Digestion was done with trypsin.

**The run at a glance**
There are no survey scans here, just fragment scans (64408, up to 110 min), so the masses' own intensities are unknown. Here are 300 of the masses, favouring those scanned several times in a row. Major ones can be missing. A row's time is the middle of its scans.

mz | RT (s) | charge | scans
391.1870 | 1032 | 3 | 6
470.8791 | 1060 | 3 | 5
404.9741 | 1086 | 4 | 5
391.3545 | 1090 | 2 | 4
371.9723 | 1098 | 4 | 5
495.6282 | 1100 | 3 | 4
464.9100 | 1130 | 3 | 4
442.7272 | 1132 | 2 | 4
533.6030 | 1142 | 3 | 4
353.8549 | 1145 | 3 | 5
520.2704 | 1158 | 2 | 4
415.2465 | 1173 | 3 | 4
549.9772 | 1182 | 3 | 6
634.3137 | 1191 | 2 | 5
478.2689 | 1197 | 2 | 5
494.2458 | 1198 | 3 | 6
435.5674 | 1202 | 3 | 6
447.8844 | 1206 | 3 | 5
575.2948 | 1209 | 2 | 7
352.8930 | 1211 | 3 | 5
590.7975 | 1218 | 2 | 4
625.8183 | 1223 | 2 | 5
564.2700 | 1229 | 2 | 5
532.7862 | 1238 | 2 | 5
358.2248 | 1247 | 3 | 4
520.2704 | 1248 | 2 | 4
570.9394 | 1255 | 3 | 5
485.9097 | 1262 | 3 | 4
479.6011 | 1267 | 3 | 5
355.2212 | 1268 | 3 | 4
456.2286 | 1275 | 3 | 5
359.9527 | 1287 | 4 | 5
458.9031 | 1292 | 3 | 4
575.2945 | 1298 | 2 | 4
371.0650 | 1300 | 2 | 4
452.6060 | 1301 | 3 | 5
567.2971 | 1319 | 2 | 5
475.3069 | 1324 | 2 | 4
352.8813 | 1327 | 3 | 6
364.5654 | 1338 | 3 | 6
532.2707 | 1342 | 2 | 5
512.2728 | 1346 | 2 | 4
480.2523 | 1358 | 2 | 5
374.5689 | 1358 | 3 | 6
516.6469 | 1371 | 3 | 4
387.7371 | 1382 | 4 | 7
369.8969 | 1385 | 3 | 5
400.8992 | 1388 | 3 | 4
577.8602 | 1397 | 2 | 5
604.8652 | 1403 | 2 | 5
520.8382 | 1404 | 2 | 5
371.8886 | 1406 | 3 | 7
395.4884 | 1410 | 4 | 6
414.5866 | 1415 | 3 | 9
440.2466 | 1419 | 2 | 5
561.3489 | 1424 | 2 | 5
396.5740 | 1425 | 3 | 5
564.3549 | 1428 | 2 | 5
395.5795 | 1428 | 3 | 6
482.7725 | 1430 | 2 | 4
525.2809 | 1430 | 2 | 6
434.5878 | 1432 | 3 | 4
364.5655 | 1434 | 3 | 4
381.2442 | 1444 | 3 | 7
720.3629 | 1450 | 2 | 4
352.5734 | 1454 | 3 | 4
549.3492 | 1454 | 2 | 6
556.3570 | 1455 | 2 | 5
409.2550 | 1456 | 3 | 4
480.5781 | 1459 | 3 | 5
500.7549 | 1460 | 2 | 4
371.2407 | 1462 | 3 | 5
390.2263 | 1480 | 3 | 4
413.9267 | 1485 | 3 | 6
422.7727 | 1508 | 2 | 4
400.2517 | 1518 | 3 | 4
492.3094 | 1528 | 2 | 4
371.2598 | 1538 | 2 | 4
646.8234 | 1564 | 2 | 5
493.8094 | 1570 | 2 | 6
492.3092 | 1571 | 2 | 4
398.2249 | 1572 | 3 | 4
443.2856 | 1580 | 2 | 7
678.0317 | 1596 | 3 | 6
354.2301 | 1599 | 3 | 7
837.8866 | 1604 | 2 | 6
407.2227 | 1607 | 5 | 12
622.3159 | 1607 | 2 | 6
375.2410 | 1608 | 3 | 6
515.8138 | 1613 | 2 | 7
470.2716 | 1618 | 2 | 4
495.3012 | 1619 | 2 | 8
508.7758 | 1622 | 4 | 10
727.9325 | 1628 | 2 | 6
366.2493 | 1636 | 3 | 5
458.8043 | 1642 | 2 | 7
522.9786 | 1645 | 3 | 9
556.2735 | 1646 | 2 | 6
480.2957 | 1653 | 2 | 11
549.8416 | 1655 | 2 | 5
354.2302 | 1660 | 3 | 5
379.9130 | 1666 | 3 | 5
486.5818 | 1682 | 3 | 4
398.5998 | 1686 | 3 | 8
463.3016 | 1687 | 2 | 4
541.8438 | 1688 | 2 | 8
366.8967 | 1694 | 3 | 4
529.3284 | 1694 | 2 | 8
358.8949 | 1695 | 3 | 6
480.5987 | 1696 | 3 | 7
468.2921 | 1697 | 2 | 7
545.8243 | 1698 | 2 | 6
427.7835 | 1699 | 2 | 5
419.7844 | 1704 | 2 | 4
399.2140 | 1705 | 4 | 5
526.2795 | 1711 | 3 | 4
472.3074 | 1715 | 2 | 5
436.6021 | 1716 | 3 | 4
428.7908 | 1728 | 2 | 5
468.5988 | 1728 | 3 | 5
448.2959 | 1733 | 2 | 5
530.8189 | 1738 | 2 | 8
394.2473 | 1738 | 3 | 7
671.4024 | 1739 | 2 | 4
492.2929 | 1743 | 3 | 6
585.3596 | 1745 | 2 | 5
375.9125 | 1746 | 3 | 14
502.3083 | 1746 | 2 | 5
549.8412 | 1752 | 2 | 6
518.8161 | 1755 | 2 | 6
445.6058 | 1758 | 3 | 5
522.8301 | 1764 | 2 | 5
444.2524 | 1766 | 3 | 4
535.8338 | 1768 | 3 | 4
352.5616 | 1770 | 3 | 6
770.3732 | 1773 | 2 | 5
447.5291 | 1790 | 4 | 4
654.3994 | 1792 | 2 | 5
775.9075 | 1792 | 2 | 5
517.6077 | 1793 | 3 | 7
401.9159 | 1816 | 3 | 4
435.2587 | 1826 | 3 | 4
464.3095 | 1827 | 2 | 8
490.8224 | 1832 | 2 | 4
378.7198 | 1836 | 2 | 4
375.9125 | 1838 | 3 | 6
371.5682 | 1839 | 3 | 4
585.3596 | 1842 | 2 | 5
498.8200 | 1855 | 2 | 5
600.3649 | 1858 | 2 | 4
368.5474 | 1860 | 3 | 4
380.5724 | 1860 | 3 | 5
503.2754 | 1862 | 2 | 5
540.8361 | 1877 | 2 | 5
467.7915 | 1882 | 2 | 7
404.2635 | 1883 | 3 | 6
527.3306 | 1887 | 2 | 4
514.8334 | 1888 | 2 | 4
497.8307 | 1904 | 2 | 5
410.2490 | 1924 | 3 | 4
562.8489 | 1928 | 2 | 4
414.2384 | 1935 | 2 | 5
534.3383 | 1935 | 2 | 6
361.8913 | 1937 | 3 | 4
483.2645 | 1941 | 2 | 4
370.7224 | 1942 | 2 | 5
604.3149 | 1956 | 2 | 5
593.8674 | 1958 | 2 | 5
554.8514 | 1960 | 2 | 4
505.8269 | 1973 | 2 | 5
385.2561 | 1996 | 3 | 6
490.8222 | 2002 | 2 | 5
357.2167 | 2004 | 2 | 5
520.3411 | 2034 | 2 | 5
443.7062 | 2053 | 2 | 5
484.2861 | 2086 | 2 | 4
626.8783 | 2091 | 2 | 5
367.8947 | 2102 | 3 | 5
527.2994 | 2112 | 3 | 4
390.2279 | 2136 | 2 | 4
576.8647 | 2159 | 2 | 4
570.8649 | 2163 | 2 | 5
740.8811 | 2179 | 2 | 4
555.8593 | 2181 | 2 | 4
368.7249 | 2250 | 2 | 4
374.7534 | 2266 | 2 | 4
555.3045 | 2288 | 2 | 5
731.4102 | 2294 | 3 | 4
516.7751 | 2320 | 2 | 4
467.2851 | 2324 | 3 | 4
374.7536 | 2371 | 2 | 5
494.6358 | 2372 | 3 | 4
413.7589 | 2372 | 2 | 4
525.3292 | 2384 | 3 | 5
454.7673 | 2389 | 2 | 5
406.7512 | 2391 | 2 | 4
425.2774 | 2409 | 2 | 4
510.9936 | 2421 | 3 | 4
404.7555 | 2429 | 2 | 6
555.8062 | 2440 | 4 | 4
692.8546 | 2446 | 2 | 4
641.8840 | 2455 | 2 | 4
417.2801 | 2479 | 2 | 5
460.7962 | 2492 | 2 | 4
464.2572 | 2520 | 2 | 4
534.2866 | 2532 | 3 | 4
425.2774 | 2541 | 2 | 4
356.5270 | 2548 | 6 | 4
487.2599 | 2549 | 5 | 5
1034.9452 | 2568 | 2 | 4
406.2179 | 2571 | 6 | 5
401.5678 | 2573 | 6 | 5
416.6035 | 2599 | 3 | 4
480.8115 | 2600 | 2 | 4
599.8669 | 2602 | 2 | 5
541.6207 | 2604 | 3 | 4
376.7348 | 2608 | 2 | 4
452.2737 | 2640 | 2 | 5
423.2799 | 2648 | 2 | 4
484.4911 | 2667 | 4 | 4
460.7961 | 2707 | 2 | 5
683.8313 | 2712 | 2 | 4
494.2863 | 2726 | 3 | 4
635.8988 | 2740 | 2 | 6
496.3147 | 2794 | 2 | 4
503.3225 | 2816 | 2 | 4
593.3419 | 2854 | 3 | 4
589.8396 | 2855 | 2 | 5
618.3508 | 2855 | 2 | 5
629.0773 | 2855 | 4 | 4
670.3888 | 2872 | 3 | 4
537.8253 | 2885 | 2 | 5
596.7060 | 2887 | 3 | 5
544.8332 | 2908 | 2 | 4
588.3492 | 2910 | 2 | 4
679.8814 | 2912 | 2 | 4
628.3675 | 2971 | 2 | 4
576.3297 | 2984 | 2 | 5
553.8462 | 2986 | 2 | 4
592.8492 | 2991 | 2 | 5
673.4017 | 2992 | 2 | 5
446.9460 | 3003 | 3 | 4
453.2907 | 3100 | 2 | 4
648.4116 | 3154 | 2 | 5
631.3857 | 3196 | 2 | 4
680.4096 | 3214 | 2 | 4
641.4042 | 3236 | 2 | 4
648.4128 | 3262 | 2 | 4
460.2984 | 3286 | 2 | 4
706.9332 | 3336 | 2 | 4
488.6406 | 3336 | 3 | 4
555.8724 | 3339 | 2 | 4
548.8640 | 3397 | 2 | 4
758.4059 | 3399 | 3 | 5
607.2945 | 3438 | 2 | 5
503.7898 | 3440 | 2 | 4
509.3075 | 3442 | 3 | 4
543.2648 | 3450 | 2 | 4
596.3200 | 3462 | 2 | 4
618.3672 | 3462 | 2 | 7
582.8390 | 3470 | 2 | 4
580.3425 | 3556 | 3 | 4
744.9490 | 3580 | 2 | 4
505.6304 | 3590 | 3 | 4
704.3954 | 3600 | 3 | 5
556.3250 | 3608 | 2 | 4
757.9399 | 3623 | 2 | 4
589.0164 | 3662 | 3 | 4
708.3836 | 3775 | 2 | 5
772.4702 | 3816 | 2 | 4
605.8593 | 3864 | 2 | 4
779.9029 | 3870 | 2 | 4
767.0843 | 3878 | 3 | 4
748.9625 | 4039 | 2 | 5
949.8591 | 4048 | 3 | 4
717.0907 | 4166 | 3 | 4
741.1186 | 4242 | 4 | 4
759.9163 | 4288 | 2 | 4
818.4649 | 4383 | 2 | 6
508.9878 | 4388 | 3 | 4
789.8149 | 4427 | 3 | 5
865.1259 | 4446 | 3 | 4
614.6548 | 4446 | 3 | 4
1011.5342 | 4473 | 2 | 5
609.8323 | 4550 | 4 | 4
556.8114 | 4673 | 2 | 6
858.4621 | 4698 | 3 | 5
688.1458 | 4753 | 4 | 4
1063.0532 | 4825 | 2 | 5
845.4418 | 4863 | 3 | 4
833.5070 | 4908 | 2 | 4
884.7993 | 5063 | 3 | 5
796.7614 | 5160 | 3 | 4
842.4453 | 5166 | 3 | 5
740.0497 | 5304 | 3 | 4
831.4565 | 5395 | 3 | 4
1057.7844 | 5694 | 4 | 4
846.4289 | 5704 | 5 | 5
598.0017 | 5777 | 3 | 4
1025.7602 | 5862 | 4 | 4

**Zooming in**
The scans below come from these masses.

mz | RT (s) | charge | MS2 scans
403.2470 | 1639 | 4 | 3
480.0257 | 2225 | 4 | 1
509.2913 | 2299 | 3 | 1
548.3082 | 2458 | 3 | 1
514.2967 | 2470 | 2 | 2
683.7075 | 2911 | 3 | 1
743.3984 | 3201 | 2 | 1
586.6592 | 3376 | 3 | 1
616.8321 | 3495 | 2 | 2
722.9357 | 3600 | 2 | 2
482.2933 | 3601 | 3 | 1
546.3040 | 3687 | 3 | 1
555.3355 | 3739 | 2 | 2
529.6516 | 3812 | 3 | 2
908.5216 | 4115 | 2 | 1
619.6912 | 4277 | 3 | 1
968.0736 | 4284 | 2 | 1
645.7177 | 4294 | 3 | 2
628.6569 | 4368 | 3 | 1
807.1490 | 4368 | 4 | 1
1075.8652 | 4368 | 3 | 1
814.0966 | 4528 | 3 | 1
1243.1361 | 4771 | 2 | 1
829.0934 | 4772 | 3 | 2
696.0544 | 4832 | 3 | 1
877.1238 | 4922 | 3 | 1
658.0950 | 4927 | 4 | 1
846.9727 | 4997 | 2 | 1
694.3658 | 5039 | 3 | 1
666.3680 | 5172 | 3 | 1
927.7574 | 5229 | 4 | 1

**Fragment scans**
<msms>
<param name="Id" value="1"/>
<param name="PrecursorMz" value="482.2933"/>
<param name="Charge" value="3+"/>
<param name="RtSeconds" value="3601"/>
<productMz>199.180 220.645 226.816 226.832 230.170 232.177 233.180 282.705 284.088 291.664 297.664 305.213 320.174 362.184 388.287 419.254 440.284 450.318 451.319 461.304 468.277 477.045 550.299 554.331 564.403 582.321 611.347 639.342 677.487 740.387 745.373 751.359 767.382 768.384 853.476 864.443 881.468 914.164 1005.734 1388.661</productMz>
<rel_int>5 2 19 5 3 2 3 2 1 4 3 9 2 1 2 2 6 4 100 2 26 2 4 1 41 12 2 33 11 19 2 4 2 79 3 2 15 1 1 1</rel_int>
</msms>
What each peak is:
451.319: y1 +K(tmtpro)
564.403: y2 +I
282.705: y2²⁺
677.487: y3 +L
468.277: b1 +(tmtpro)-Y
582.321: b2 +N
639.342: b3 +G
768.384: b4 +E
881.468: b5 +L
751.359: b4-NH3
864.443: b5-NH3
440.284: a1
611.347: a3
740.387: a4
853.476: a5
305.213: intact tag
Candidate sequences:
#1 (tmtpro)-YNGELIK(tmtpro): 99%

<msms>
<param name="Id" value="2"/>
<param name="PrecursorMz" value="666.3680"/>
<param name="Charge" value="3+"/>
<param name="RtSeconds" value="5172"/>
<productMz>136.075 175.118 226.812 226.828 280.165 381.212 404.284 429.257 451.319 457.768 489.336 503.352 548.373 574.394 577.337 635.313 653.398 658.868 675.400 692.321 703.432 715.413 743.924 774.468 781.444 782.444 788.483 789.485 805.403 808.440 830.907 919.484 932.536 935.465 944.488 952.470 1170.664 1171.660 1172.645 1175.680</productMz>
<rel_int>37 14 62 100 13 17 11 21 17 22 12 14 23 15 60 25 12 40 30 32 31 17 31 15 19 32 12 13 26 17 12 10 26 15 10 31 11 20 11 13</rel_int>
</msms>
What each peak is:
175.118: y1 +R
692.321: y6
805.403: y7 +L
952.470: y8 +F
404.284: b1 +(tmtpro)-V
503.352: b2 +V
574.394: b3 +A
703.432: b4 +E
774.468: b5 +A
932.536: b7 +TG
Candidate sequences:
#1 (tmtpro)-VVAEATGLFLTDETAR: 50%
#2 (tmtpro)-VVAEATGIFLTDETAR: 50%
Leucine and isoleucine cannot be told apart here.

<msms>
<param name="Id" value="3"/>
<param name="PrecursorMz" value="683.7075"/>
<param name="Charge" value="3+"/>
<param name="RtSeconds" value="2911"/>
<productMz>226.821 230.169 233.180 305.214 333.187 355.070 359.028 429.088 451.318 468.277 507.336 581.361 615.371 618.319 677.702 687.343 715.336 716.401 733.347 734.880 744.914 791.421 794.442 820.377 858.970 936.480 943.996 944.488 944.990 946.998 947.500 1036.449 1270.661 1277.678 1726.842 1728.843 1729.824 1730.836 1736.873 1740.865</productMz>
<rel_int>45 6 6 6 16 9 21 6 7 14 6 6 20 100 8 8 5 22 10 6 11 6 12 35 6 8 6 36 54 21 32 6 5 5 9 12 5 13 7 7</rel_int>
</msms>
What each peak is:
333.187: y3 +SAR
618.319: y6 +GVE
733.347: y7 +N(deam)
820.377: y8 +S
1036.449: y10 +TD
734.880: y11²⁺ +K(tmtpro)
791.421: y12²⁺ +L
468.277: b1 +(tmtpro)-Y
581.361: b2 +L
507.336: b3²⁺ +K(tmtpro)
615.371: b5²⁺ +TD
716.401: b7²⁺ +SN(deam)
744.914: b8²⁺ +G
794.442: b9²⁺ +V
858.970: b10²⁺ +E
715.336: y7-H2O
677.702: precursor-H2O³⁺
305.214: intact tag
Candidate sequences:
#1 (tmtpro)-YLK(tmtpro)TDSN(deam)GVESAR: 99%

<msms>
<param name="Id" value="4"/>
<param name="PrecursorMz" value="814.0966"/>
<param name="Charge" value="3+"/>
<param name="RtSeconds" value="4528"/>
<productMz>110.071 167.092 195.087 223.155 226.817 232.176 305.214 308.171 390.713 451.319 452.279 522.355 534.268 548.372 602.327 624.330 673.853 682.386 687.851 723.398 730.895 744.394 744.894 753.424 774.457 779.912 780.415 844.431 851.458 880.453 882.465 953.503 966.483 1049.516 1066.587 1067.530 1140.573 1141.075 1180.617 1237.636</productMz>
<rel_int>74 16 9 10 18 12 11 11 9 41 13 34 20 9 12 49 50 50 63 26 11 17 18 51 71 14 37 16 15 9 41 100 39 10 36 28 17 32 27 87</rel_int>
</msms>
What each peak is:
451.319: y1 +K(tmtpro)
522.355: y2 +A
682.386: y3 +C(cam)
753.424: y4 +A
882.465: y5 +E
953.503: y6 +A
1066.587: y7 +I
602.327: y8²⁺ +H
452.279: b1 +(tmtpro)-F
624.330: b3 +GD
723.398: b4 +V
780.415: b5 +G
851.458: b6 +A
966.483: b7 +D
1067.530: b8 +T
1180.617: b9 +L
1237.636: b10 +G
687.851: b11²⁺ +H
744.394: b12²⁺ +I
779.912: b13²⁺ +A
844.431: b14²⁺ +E
1049.516: b8-H2O
167.092: internal-GH-CO
195.087: internal-GH
308.171: internal-LGH
110.071: imm(H)
305.214: intact tag
744.894: b12²⁺ iso1
Candidate sequences:
#1 (tmtpro)-FGDVGADTLGHIAEAC(cam)AK(tmtpro): 99%

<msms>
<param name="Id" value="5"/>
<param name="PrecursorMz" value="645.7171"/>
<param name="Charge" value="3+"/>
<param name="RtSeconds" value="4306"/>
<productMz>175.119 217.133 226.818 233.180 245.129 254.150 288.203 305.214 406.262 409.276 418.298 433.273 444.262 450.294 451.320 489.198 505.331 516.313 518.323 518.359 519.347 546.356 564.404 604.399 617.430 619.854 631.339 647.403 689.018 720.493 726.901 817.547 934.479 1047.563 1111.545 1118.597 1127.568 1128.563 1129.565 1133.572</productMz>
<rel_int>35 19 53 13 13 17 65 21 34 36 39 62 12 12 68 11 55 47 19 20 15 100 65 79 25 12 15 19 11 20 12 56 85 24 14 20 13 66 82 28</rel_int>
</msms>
What each peak is:
451.320: y1 +K(tmtpro)
564.404: y2 +L
720.493: y4 +GV
817.547: y5 +P
409.276: y5²⁺
418.298: b1 +(tmtpro)-I
519.347: b2 +T
647.403: b3 +Q
934.479: b6 +GDD
1047.563: b7 +L
1118.597: b8 +A
254.150: internal-PGV
305.214: intact tag
Candidate sequences:
#1 (tmtpro)-ITQGDDLAPGVLK(tmtpro): 99%

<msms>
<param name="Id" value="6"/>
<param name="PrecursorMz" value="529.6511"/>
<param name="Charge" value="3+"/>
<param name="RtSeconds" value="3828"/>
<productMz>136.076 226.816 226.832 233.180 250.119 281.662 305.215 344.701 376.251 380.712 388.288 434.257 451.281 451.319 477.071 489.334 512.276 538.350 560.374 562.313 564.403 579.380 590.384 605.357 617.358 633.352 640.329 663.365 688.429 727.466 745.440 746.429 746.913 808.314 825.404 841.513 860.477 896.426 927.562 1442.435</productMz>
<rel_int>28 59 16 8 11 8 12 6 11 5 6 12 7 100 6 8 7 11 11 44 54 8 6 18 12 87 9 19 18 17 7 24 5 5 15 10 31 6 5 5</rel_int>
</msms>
What each peak is:
451.319: y1 +K(tmtpro)
564.403: y2 +L
727.466: y3 +Y
841.513: y4 +N
434.257: b1 +(tmtpro)-E
562.313: b2 +Q
633.352: b3 +A
746.429: b4 +I
860.477: b5 +N
605.357: a3
136.076: imm(Y)
305.215: intact tag
Candidate sequences:
#1 (tmtpro)-EQAINYLK(tmtpro): 99%

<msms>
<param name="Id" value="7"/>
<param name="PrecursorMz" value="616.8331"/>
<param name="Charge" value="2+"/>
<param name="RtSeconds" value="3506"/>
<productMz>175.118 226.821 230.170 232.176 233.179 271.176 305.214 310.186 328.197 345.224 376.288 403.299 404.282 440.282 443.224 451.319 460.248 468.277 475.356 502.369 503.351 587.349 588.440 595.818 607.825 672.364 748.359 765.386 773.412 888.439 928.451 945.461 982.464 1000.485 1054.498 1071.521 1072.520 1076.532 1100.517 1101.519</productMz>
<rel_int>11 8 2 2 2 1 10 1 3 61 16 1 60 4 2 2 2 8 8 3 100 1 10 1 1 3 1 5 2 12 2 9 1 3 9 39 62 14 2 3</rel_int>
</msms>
What each peak is:
175.118: y1 +R
345.224: y3 +GI
460.248: y4 +D
765.386: y7 +FGT
468.277: b1 +(tmtpro)-Y
672.364: b3 +FG
773.412: b4 +T
888.439: b5 +D
945.461: b6 +G
271.176: y2-NH3
328.197: y3-NH3
443.224: y4-NH3
748.359: y7-NH3
440.282: a1
587.349: a2
607.825: precursor-H2O²⁺
305.214: intact tag
Candidate sequences:
#1 (tmtpro)-YFGTDGIR: 99%

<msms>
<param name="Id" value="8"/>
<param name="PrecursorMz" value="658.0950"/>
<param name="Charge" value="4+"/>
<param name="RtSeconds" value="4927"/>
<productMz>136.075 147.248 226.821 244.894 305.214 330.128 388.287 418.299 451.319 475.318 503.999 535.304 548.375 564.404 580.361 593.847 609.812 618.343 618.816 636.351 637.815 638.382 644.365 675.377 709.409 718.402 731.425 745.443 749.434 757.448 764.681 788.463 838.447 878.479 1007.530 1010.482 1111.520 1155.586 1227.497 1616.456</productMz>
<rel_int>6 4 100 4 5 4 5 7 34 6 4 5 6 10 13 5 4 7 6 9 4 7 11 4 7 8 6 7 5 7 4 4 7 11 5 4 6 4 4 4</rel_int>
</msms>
What each peak is:
451.319: y1 +K(tmtpro)
580.361: y2 +E
709.409: y3 +E
838.447: y4 +E
535.304: b2 +(tmtpro)-TE
636.351: b3 +T
749.434: b4 +L
878.479: b5 +E
1007.530: b6 +E
618.343: b3-H2O
731.425: b4-H2O
330.128: internal-EEA
305.214: intact tag
Candidate sequences:
#1 (tmtpro)-TETLEEQTLEEAIEEEK(tmtpro): 99%

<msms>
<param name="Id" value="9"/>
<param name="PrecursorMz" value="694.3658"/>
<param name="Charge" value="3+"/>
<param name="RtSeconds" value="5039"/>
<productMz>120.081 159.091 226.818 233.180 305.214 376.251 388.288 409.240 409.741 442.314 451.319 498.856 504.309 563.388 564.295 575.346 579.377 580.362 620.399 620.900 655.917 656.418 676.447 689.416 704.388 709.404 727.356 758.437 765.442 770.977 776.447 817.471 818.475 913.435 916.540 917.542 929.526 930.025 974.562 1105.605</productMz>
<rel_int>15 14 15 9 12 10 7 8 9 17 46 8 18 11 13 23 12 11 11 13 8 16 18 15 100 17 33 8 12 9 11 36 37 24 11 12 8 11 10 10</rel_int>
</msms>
What each peak is:
451.319: y1 +K(tmtpro)
580.362: y2 +E
709.404: y3 +E
564.295: b3 +(tmtpro)-GSD
727.356: b4 +Y
913.435: b5 +W
120.081: imm(F)
159.091: imm(W)
305.214: intact tag
Candidate sequences:
#1 (tmtpro)-GSDYWFQAIEEK(tmtpro): 99%
Another precursor seems to contribute: (tmtpro)-DLGVSLTDVIGEGAK(tmtpro)/3 at m/z 694.74, with y3 579.377, b4 689.416, y5 765.442, b5 776.447, b8 1105.605

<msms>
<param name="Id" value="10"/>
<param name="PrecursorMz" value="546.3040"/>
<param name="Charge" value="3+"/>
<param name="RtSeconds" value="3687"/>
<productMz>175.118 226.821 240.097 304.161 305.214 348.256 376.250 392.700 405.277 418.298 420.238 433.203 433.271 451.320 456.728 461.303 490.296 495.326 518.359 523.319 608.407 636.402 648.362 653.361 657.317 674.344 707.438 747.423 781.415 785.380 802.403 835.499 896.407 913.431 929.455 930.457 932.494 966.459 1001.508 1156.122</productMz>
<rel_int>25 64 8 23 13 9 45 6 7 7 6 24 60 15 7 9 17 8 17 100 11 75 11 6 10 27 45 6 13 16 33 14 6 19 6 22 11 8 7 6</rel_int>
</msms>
What each peak is:
175.118: y1 +R
304.161: y2 +E
433.203: y3 +E
674.344: y5 +QL
802.403: y6 +Q
930.457: y7 +Q
376.250: b1 +(tmtpro)-A
523.319: b2 +F
636.402: b3 +L
707.438: b4 +A
835.499: b5 +Q
657.317: y5-NH3
785.380: y6-NH3
392.700: y6-H2O²⁺
913.431: y7-NH3
456.728: y7-H2O²⁺
348.256: a1
495.326: a2
608.407: a3
305.214: intact tag
Candidate sequences:
#1 (tmtpro)-AFLAQQQLEER: 99%

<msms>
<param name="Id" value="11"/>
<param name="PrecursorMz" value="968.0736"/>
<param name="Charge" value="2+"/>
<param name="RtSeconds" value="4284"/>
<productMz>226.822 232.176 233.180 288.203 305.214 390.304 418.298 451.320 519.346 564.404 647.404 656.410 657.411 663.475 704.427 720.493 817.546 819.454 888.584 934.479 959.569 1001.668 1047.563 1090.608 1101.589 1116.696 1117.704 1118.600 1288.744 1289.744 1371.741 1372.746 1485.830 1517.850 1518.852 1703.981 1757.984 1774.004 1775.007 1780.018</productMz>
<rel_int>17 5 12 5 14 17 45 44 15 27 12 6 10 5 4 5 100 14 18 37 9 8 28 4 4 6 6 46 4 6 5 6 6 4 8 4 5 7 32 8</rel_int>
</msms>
The same neutral mass as scan 5, in a different charge state and at about the same time. Shared peaks include that scan's b3, b6, b7, b8, y1, y2, y4 and y5.
What each peak is:
451.320: y1 +K(tmtpro)
564.404: y2 +L
663.475: y3 +V
720.493: y4 +G
817.546: y5 +P
888.584: y6 +A
1001.668: y7 +L
1116.696: y8 +D
1288.744: y10 +GD
1517.850: y12 +TQ
418.298: b1 +(tmtpro)-I
519.346: b2 +T
647.404: b3 +Q
704.427: b4 +G
819.454: b5 +D
934.479: b6 +D
1047.563: b7 +L
1118.600: b8 +A
1371.741: b11 +PGV
390.304: a1
1090.608: a8
959.569: precursor-NH3²⁺
305.214: intact tag
1117.704: y8 iso1
1289.744: y10 iso1
1372.746: b11 iso1
Candidate sequences:
#1 (tmtpro)-ITQGDDLAPGVLK(tmtpro): 99%

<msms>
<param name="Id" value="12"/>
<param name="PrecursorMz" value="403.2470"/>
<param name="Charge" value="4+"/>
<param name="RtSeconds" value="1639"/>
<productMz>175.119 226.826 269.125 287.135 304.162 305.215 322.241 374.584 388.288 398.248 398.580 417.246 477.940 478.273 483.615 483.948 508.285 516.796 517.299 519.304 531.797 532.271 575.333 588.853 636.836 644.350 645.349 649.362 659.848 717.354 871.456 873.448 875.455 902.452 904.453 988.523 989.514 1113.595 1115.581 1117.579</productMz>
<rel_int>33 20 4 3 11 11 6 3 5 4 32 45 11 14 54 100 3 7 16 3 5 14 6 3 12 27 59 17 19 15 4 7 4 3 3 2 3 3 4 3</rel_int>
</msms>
What each peak is:
175.119: y1 +R
304.162: y2 +E
417.246: y3 +I
532.271: y4 +D
717.354: y6 +GQ
575.333: y7²⁺ +K(tmtpro)
398.580: b5³⁺
287.135: y2-NH3
588.853: b5-NH3²⁺
305.215: intact tag
Candidate sequences:
#1 (tmtpro)-RK(tmtpro)GQDIER: 99%

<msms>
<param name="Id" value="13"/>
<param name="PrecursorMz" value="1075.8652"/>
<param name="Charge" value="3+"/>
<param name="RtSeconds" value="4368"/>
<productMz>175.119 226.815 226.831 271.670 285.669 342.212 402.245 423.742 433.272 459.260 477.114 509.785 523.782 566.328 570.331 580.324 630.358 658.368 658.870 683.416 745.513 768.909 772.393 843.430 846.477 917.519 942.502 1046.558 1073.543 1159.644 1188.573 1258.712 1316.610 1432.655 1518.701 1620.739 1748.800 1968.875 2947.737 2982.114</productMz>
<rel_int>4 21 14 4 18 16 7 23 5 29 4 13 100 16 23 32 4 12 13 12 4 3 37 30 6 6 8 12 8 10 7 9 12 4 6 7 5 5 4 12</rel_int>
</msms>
What each peak is:
175.119: y1 +R
402.245: y4 +GAV
772.393: y8
843.430: y9 +A
942.502: y10 +V
1073.543: y11 +M
1188.573: y12 +D
433.272: b2 +(tmtpro)-GA
570.331: b3 +H
285.669: b3²⁺
683.416: b4 +I
342.212: b4²⁺
846.477: b5 +Y
423.742: b5²⁺
917.519: b6 +A
459.260: b6²⁺
1046.558: b7 +E
523.782: b7²⁺
1159.644: b8 +I
580.324: b8²⁺
1258.712: b9 +V
658.368: b10²⁺ +G
658.870: b10²⁺ iso1
Candidate sequences:
#1 (tmtpro)-GAHIYAEIVGYGATSDGADMVAPSGEGAVR: 99%

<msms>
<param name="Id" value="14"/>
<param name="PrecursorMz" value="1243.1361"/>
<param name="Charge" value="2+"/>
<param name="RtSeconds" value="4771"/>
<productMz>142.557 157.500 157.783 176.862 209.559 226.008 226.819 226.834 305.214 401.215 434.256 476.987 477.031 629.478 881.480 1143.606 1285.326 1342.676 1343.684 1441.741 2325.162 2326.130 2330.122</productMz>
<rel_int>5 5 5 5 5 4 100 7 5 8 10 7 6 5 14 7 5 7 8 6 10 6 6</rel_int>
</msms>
What each peak is:
401.215: y3 +PER
1342.676: y12
1441.741: y13 +V
434.256: b1 +(tmtpro)-E
881.480: b5
1143.606: b7 +YV
305.214: intact tag
1343.684: y12 iso1
Candidate sequences:
#1 (tmtpro)-EYGLNYVTWSSPVQGVPER: 90%

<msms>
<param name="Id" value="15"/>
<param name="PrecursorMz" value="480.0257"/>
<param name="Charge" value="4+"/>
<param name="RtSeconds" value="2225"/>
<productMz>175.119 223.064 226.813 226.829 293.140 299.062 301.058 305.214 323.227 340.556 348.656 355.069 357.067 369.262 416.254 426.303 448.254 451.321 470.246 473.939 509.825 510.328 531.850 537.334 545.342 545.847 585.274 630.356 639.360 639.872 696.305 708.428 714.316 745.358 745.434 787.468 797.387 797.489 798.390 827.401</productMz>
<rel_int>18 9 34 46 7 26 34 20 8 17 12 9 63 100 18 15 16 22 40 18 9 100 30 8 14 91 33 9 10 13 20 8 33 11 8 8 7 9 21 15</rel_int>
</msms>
What each peak is:
175.119: y1 +R
470.246: y4 +GTH
585.274: y5 +D
293.140: y5²⁺
714.316: y6 +E
827.401: y7 +L
369.262: b1²⁺ +(tmtpro)-K(tmtpro)
510.328: b4²⁺ +PQG
545.847: b5²⁺ +A
696.305: y6-H2O
348.656: y6-H2O²⁺
537.334: b5-NH3²⁺
305.214: intact tag
Candidate sequences:
#1 (tmtpro)-K(tmtpro)PQGALEDGTHR: 99%

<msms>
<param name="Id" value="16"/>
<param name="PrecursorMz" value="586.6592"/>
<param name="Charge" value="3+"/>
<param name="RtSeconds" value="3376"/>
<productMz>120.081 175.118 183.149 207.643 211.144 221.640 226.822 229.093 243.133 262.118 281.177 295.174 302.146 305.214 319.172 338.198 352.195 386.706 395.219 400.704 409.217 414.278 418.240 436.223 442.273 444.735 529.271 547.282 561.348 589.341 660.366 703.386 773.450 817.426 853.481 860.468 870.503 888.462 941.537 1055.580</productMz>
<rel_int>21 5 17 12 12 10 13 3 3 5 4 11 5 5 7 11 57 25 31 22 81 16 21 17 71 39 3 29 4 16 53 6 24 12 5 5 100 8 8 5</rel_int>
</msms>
What each peak is:
175.118: y1 +R
319.172: y3 +SG
418.240: y4 +V
547.282: y5 +E
660.366: y6 +I
773.450: y7 +I
870.503: y8 +P
941.537: y9 +A
1055.580: y10 +N
442.273: b1 +(tmtpro)-H
221.640: b1²⁺
589.341: b2 +F
295.174: b2²⁺
703.386: b3 +N
352.195: b3²⁺
817.426: b4 +N
409.217: b4²⁺
888.462: b5 +A
444.735: b5²⁺
302.146: y3-NH3
529.271: y5-H2O
853.481: y8-NH3
400.704: b4-NH3²⁺
436.223: b5-NH3²⁺
414.278: a1
561.348: a2
860.468: a5
183.149: internal-PI-CO
211.144: internal-PI
229.093: internal-NN
243.133: internal-IE
262.118: internal-FN
120.081: imm(F)
305.214: intact tag
Candidate sequences:
#1 (tmtpro)-HFNNAPIIEVSGR: 99%

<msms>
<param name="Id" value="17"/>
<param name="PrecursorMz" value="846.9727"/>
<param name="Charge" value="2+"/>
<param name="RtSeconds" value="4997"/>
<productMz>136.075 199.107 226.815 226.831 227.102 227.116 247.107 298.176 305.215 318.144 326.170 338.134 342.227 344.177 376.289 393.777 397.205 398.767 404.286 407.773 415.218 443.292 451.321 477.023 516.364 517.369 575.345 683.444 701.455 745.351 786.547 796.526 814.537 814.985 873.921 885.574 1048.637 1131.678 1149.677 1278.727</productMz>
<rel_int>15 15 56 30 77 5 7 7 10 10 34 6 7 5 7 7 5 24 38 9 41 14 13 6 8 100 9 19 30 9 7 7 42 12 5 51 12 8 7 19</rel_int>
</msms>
What each peak is:
415.218: y4
404.286: b1 +(tmtpro)-V
517.369: b2 +I
701.455: b4 +PS
814.537: b5 +I
885.574: b6 +A
1048.637: b7 +Y
1149.677: b8 +T
1278.727: b9 +E
397.205: y4-H2O
683.444: b4-H2O
796.526: b5-H2O
1131.678: b8-H2O
376.289: a1
786.547: a5
199.107: internal-EP-CO
227.102: internal-EP
298.176: internal-IPS
326.170: internal-PEV
136.075: imm(Y)
305.215: intact tag
Candidate sequences:
#1 (tmtpro)-VIPSIAYTEPEVA: 99%

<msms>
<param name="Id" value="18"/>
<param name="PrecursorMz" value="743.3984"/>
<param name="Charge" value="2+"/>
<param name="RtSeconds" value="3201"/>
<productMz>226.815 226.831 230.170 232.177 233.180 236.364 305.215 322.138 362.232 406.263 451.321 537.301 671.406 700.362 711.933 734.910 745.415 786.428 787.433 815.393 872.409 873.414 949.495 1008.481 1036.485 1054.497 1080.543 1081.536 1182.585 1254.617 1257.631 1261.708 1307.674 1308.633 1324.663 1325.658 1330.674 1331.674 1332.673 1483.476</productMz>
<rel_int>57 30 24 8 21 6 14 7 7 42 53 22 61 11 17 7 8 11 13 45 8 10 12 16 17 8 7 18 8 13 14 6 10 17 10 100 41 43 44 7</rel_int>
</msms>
What each peak is:
451.321: y1 +K(tmtpro)
671.406: y3 +GY
786.428: y4 +D
949.495: y5 +Y
1080.543: y6 +M
406.263: b1 +(tmtpro)-T
537.301: b2 +M
700.362: b3 +Y
815.393: b4 +D
872.409: b5 +G
305.215: intact tag
Candidate sequences:
#1 (tmtpro)-TMYDGYK(tmtpro): 99%

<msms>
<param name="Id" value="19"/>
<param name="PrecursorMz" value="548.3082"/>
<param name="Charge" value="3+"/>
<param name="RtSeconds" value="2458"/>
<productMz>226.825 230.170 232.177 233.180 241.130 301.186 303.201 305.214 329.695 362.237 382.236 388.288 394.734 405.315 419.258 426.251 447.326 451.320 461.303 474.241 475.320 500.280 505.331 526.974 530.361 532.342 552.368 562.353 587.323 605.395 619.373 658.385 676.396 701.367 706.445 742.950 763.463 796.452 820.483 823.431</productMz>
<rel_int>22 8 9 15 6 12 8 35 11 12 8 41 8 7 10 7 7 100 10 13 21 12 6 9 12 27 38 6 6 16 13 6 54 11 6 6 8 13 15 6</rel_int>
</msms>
What each peak is:
451.320: y1 +K(tmtpro)
552.368: y2 +T
706.445: y4 +T(-h2o)A
763.463: y5 +G
382.236: y5²⁺
820.483: y6 +G
362.237: b1 +(tmtpro)-G
475.320: b2 +I
532.342: b3 +G
619.373: b4 +S
676.396: b5 +G
823.431: b6 +M(ox)
605.395: y3-H2O
303.201: y3-H2O²⁺
658.385: b5-H2O
447.326: a2
526.974: precursor-CH4SO³⁺
305.214: intact tag
Candidate sequences:
#1 (tmtpro)-GIGSGM(ox)GGT(-h2o)ATK(tmtpro): 60%
#2 (tmtpro)-GIGSGM(ox)GGTAT(-h2o)K(tmtpro): 5%
The peaks do not settle the modification site.

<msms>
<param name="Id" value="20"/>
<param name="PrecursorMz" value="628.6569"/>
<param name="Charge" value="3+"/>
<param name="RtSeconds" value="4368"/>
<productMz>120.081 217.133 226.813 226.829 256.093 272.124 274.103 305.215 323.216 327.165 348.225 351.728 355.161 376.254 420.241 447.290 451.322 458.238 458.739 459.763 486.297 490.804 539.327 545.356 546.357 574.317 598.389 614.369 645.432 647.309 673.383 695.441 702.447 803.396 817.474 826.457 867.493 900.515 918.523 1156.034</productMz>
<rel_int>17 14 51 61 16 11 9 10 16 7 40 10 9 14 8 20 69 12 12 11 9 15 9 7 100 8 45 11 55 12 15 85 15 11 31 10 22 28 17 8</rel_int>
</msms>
What each peak is:
647.309: y6
803.396: y8 +GV
420.241: b1 +(tmtpro)-D
574.317: b3 +PG
673.383: b4 +V
120.081: imm(F)
305.215: intact tag
Candidate sequences:
#1 (tmtpro)-DPGVFNFGVGATNER: 70%
Another precursor seems to contribute: (tmtpro)-AAVVGDTVGDPFK(tmtpro)/3 at m/z 628.70, with b2 447.290, y1 451.322, b3 546.357, y2 598.389, y3 695.441, b5 702.447, b6 817.474, y5 867.493, b7 918.523

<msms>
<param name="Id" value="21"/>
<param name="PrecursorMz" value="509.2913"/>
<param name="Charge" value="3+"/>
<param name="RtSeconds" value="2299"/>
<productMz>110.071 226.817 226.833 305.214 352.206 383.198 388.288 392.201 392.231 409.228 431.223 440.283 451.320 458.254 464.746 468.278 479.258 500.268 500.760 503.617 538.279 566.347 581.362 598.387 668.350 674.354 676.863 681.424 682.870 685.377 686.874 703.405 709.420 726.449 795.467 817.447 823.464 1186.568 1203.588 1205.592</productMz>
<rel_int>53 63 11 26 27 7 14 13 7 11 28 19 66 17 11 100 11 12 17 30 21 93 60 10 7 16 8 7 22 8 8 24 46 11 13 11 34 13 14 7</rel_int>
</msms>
What each peak is:
451.320: y1 +K(tmtpro)
566.347: y2 +D
703.405: y3 +H
352.206: y3²⁺
817.447: y4 +N
409.228: y4²⁺
468.278: b1 +(tmtpro)-Y
581.362: b2 +I
709.420: b3 +Q
823.464: b4 +N
538.279: b6²⁺ +HD
464.746: y5-NH3²⁺
440.283: a1
681.424: a3
795.467: a4
503.617: precursor-NH3³⁺
110.071: imm(H)
305.214: intact tag
Candidate sequences:
#1 (tmtpro)-YIQNHDK(tmtpro): 99%

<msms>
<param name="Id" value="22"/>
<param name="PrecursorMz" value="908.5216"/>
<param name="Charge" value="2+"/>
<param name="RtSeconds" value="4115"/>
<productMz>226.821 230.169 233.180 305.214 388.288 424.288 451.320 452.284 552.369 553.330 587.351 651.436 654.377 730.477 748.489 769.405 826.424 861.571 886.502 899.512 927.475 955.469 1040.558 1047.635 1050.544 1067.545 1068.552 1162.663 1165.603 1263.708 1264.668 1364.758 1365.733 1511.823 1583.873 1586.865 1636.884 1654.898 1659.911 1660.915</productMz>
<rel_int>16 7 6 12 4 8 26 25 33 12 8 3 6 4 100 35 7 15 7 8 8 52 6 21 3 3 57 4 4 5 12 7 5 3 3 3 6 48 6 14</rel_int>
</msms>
What each peak is:
451.320: y1 +K(tmtpro)
552.369: y2 +T
651.436: y3 +V
748.489: y4 +P
861.571: y5 +L
1047.635: y7 +GE
1162.663: y8 +D
1263.708: y9 +T
1364.758: y10 +T
452.284: b1 +(tmtpro)-F
553.330: b2 +T
654.377: b3 +T
769.405: b4 +D
826.424: b5 +G
955.469: b6 +E
1068.552: b7 +L
1165.603: b8 +P
1264.668: b9 +V
1365.733: b10 +T
730.477: y4-H2O
1050.544: b7-H2O
424.288: a1
927.475: a6
1040.558: a7
899.512: precursor-H2O²⁺
305.214: intact tag
Candidate sequences:
#1 (tmtpro)-FTTDGELPVTK(tmtpro): 99%

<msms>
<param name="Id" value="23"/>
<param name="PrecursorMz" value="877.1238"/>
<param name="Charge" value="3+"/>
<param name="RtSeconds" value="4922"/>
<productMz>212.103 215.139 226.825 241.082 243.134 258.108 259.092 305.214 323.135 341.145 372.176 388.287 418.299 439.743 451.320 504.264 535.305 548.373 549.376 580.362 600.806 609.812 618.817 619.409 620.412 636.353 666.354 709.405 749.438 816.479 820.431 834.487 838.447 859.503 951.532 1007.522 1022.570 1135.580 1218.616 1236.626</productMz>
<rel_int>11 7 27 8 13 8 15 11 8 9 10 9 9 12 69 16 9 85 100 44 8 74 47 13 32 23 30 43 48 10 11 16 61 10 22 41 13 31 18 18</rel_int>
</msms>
Same neutral mass as scan 8, in a different charge state and at about the same time. Recurring here: that scan's b2, b3, b4, b6, y1, y2, y3 and y4.
What each peak is:
451.320: y1 +K(tmtpro)
580.362: y2 +E
709.405: y3 +E
838.447: y4 +E
951.532: y5 +I
1022.570: y6 +A
535.305: b2 +(tmtpro)-TE
636.353: b3 +T
749.438: b4 +L
1007.522: b6 +EE
1135.580: b7 +Q
1236.626: b8 +T
820.431: y4-H2O
1218.616: b8-H2O
215.139: internal-TL
241.082: internal-EE-H2O
243.134: internal-LE
258.108: internal-EQ
259.092: internal-EE
372.176: internal-LEE
305.214: intact tag
Candidate sequences:
#1 (tmtpro)-TETLEEQTLEEAIEEEK(tmtpro): 99%

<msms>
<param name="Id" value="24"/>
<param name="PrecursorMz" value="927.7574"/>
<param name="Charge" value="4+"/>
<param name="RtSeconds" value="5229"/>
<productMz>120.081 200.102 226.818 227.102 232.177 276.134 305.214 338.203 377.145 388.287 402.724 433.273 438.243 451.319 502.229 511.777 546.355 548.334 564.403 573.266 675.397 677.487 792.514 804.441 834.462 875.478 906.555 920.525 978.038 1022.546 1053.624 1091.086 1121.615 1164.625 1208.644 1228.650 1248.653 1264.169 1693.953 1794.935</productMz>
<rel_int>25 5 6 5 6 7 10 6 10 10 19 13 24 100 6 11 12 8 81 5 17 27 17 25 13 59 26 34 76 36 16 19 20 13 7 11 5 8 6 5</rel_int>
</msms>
What each peak is:
451.319: y1 +K(tmtpro)
564.403: y2 +L
677.487: y3 +L
792.514: y4 +D
906.555: y5 +N
1053.624: y6 +F
433.273: b1 +(tmtpro)-Q
546.355: b2 +L
675.397: b3 +E
804.441: b4 +E
875.478: b5 +A
1022.546: b6 +F
1121.615: b7 +V
1208.644: b8 +S
920.525: b11²⁺ +AQK(tmtpro)
978.038: b12²⁺ +D
1091.086: b14²⁺ +PE
1164.625: b15²⁺ +F
1228.650: b16²⁺ +Q
1264.169: b17²⁺ +A
200.102: internal-AQ
227.102: internal-PE
276.134: internal-FQ
377.145: internal-FND
502.229: internal-PEFQ
548.334: internal-K(tmtpro)D
573.266: internal-PEFQA
120.081: imm(F)
305.214: intact tag
Candidate sequences:
#1 (tmtpro)-QLEEAFVSAQK(tmtpro)DPEFQAQFNDLLK(tmtpro): 99%

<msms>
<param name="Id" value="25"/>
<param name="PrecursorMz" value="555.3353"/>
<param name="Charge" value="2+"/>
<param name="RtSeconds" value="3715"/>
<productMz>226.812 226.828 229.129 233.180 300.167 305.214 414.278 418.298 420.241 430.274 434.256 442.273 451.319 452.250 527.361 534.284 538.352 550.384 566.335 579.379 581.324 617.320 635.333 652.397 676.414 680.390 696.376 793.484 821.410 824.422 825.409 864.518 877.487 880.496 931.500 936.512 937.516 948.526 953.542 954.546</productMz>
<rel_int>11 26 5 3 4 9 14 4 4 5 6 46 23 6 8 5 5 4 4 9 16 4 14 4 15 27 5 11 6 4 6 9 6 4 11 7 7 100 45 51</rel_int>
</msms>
What each peak is:
430.274: y4
676.414: y6 +FV
434.256: b1 +(tmtpro)-E
581.324: b2 +F
680.390: b3 +V
793.484: b4 +L
864.518: b5 +A
229.129: y2-NH3
300.167: y3-NH3
652.397: a3
305.214: intact tag
Candidate sequences:
#1 (tmtpro)-EFVLAAR: 95%

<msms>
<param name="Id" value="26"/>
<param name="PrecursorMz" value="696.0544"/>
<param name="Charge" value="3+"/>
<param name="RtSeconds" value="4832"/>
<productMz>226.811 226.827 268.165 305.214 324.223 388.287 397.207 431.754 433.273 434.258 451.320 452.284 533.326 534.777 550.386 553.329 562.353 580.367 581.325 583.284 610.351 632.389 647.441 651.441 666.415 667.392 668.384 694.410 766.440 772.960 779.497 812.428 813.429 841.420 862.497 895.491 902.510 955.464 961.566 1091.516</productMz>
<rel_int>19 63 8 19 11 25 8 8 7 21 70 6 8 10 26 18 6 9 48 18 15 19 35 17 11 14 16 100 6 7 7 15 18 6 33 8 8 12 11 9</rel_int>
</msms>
What each peak is:
451.320: y1 +K(tmtpro)
550.386: y2 +V
647.441: y3 +P
324.223: y3²⁺
433.273: b2 +(tmtpro)-GA
841.420: b5 +TC(cam)F
955.464: b6 +N
813.429: a5
305.214: intact tag
Candidate sequences:
#1 (tmtpro)-GATC(cam)FNLEELPVK(tmtpro): 99%

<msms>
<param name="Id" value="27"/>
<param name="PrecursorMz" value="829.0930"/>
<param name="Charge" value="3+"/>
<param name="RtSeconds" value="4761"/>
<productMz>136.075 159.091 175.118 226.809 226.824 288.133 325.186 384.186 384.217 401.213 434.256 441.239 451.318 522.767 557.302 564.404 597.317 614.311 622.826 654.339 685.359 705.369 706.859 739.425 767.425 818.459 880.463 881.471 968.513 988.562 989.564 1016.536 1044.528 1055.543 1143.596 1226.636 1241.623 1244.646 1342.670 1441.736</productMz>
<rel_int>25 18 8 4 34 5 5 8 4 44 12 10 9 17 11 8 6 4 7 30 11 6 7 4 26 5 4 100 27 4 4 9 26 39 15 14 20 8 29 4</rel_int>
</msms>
The same neutral mass as scan 14, in a different charge state and at about the same time. The peaks in common include scan 14's b1, b5, b7, y3, y12 and y13.
What each peak is:
175.118: y1 +R
401.213: y3 +PE
557.302: y5 +GV
685.359: y6 +Q
441.239: y8²⁺ +PV
968.513: y9 +S
1055.543: y10 +S
1241.623: y11 +W
1342.670: y12 +T
1441.736: y13 +V
434.256: b1 +(tmtpro)-E
597.317: b2 +Y
654.339: b3 +G
767.425: b4 +L
881.471: b5 +N
1044.528: b6 +Y
1143.596: b7 +V
1244.646: b8 +T
384.186: y3-NH3
1226.636: b8-H2O
739.425: a4
1016.536: a6
288.133: internal-TW
325.186: internal-PVQ
136.075: imm(Y)
159.091: imm(W)
Candidate sequences:
#1 (tmtpro)-EYGLNYVTWSSPVQGVPER: 99%

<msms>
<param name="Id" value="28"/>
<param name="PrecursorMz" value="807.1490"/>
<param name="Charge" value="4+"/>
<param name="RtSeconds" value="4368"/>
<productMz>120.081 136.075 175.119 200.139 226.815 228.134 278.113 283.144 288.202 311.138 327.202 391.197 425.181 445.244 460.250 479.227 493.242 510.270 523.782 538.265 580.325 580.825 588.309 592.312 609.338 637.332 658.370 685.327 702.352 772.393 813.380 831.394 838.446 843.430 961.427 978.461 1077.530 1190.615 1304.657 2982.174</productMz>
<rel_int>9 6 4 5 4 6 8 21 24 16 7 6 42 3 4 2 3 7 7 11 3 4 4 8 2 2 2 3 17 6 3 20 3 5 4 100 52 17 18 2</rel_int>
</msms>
Same neutral mass as scan 13, in a different charge state and at about the same time. The peaks in common include scan 13's b7²⁺, b8²⁺, b10²⁺, y1, y8 and y9.
What each peak is:
175.119: y1 +R
588.309: y6
772.393: y8 +PS
843.430: y9 +A
523.782: b7²⁺
580.325: b8²⁺ +I
658.370: b10²⁺ +VG
136.075: imm(Y)
Candidate sequences:
#1 (tmtpro)-GAHIYAEIVGYGATSDGADMVAPSGEGAVR: 60%

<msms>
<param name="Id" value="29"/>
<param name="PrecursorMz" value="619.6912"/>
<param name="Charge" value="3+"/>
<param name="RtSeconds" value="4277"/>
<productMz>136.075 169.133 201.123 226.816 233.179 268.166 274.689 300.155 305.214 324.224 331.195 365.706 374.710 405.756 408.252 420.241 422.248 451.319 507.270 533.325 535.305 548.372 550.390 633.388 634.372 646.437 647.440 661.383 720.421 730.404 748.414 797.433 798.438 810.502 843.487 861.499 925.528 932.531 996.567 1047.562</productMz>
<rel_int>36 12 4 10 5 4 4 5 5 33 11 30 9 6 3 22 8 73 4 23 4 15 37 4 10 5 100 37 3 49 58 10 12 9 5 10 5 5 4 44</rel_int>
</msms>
What each peak is:
451.319: y1 +K(tmtpro)
550.390: y2 +V
647.440: y3 +P
324.224: y3²⁺
810.502: y4 +Y
405.756: y4²⁺
925.528: y5 +D
996.567: y6 +A
420.241: b1 +(tmtpro)-D
533.325: b2 +L
661.383: b3 +Q
748.414: b4 +S
861.499: b5 +I
932.531: b6 +A
1047.562: b7 +D
730.404: b4-H2O
843.487: b5-H2O
633.388: a3
720.421: a4
201.123: internal-SI
300.155: internal-IAD
136.075: imm(Y)
305.214: intact tag
Candidate sequences:
#1 (tmtpro)-DLQSIADYPVK(tmtpro): 99%

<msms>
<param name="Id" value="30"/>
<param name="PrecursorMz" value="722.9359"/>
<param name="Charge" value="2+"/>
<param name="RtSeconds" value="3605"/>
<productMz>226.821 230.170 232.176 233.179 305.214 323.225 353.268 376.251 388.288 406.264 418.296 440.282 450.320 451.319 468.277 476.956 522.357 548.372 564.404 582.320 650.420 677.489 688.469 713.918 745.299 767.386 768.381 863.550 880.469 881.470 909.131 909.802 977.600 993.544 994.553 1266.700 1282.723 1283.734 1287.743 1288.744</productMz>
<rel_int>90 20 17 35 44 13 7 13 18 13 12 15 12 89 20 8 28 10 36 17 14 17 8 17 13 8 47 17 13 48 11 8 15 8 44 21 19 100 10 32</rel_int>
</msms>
The same neutral mass as scan 1, in a different charge state and at about the same time. The peaks in common include scan 1's b1, b2, b4, b5, y1, y2 and y3.
What each peak is:
451.319: y1 +K(tmtpro)
564.404: y2 +I
677.489: y3 +L
863.550: y5 +GE
977.600: y6 +N
468.277: b1 +(tmtpro)-Y
582.320: b2 +N
768.381: b4 +GE
881.470: b5 +L
994.553: b6 +I
440.282: a1
305.214: intact tag
Candidate sequences:
#1 (tmtpro)-YNGELIK(tmtpro): 99%

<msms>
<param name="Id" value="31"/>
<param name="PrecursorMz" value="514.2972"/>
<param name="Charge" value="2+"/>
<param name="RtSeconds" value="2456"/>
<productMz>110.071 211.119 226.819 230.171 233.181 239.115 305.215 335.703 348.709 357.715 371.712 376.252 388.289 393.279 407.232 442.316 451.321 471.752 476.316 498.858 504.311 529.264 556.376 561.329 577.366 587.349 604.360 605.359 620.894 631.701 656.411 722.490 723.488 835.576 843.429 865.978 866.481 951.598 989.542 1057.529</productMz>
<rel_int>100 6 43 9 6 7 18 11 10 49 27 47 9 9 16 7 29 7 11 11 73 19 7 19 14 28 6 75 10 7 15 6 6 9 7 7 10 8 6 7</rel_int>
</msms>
What each peak is: -
Candidate sequences: no confident match

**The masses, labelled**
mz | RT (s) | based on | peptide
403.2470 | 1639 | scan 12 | (tmtpro)-RK(tmtpro)GQDIER
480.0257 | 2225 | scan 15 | (tmtpro)-K(tmtpro)PQGALEDGTHR
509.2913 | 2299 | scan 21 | (tmtpro)-YIQNHDK(tmtpro)
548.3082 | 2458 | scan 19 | (tmtpro)-GIGSGM(ox)GGT(-h2o)ATK(tmtpro) (uncertain)
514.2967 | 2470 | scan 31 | unknown
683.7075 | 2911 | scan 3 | (tmtpro)-YLK(tmtpro)TDSN(deam)GVESAR
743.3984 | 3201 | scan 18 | (tmtpro)-TMYDGYK(tmtpro)
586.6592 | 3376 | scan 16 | (tmtpro)-HFNNAPIIEVSGR
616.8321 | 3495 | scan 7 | (tmtpro)-YFGTDGIR
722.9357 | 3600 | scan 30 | (tmtpro)-YNGELIK(tmtpro)
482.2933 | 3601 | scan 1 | (tmtpro)-YNGELIK(tmtpro)
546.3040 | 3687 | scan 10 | (tmtpro)-AFLAQQQLEER
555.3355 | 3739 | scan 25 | (tmtpro)-EFVLAAR
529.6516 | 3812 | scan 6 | (tmtpro)-EQAINYLK(tmtpro)
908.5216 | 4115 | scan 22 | (tmtpro)-FTTDGELPVTK(tmtpro)
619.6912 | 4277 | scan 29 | (tmtpro)-DLQSIADYPVK(tmtpro)
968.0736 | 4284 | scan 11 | (tmtpro)-ITQGDDLAPGVLK(tmtpro)
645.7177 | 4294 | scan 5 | (tmtpro)-ITQGDDLAPGVLK(tmtpro)
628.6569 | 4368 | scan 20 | (tmtpro)-DPGVFNFGVGATNER (uncertain)
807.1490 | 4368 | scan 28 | (tmtpro)-GAHIYAEIVGYGATSDGADMVAPSGEGAVR (uncertain)
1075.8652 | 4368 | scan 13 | (tmtpro)-GAHIYAEIVGYGATSDGADMVAPSGEGAVR
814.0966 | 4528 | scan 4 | (tmtpro)-FGDVGADTLGHIAEAC(cam)AK(tmtpro)
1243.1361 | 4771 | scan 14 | (tmtpro)-EYGLNYVTWSSPVQGVPER
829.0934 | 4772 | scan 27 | (tmtpro)-EYGLNYVTWSSPVQGVPER
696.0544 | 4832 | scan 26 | (tmtpro)-GATC(cam)FNLEELPVK(tmtpro)
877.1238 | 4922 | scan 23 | (tmtpro)-TETLEEQTLEEAIEEEK(tmtpro)
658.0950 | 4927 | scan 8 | (tmtpro)-TETLEEQTLEEAIEEEK(tmtpro)
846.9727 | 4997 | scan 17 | (tmtpro)-VIPSIAYTEPEVA
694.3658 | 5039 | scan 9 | (tmtpro)-GSDYWFQAIEEK(tmtpro)
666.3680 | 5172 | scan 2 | (tmtpro)-VVAEATGLFLTDETAR (I or L uncertain)
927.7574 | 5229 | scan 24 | (tmtpro)-QLEEAFVSAQK(tmtpro)DPEFQAQFNDLLK(tmtpro)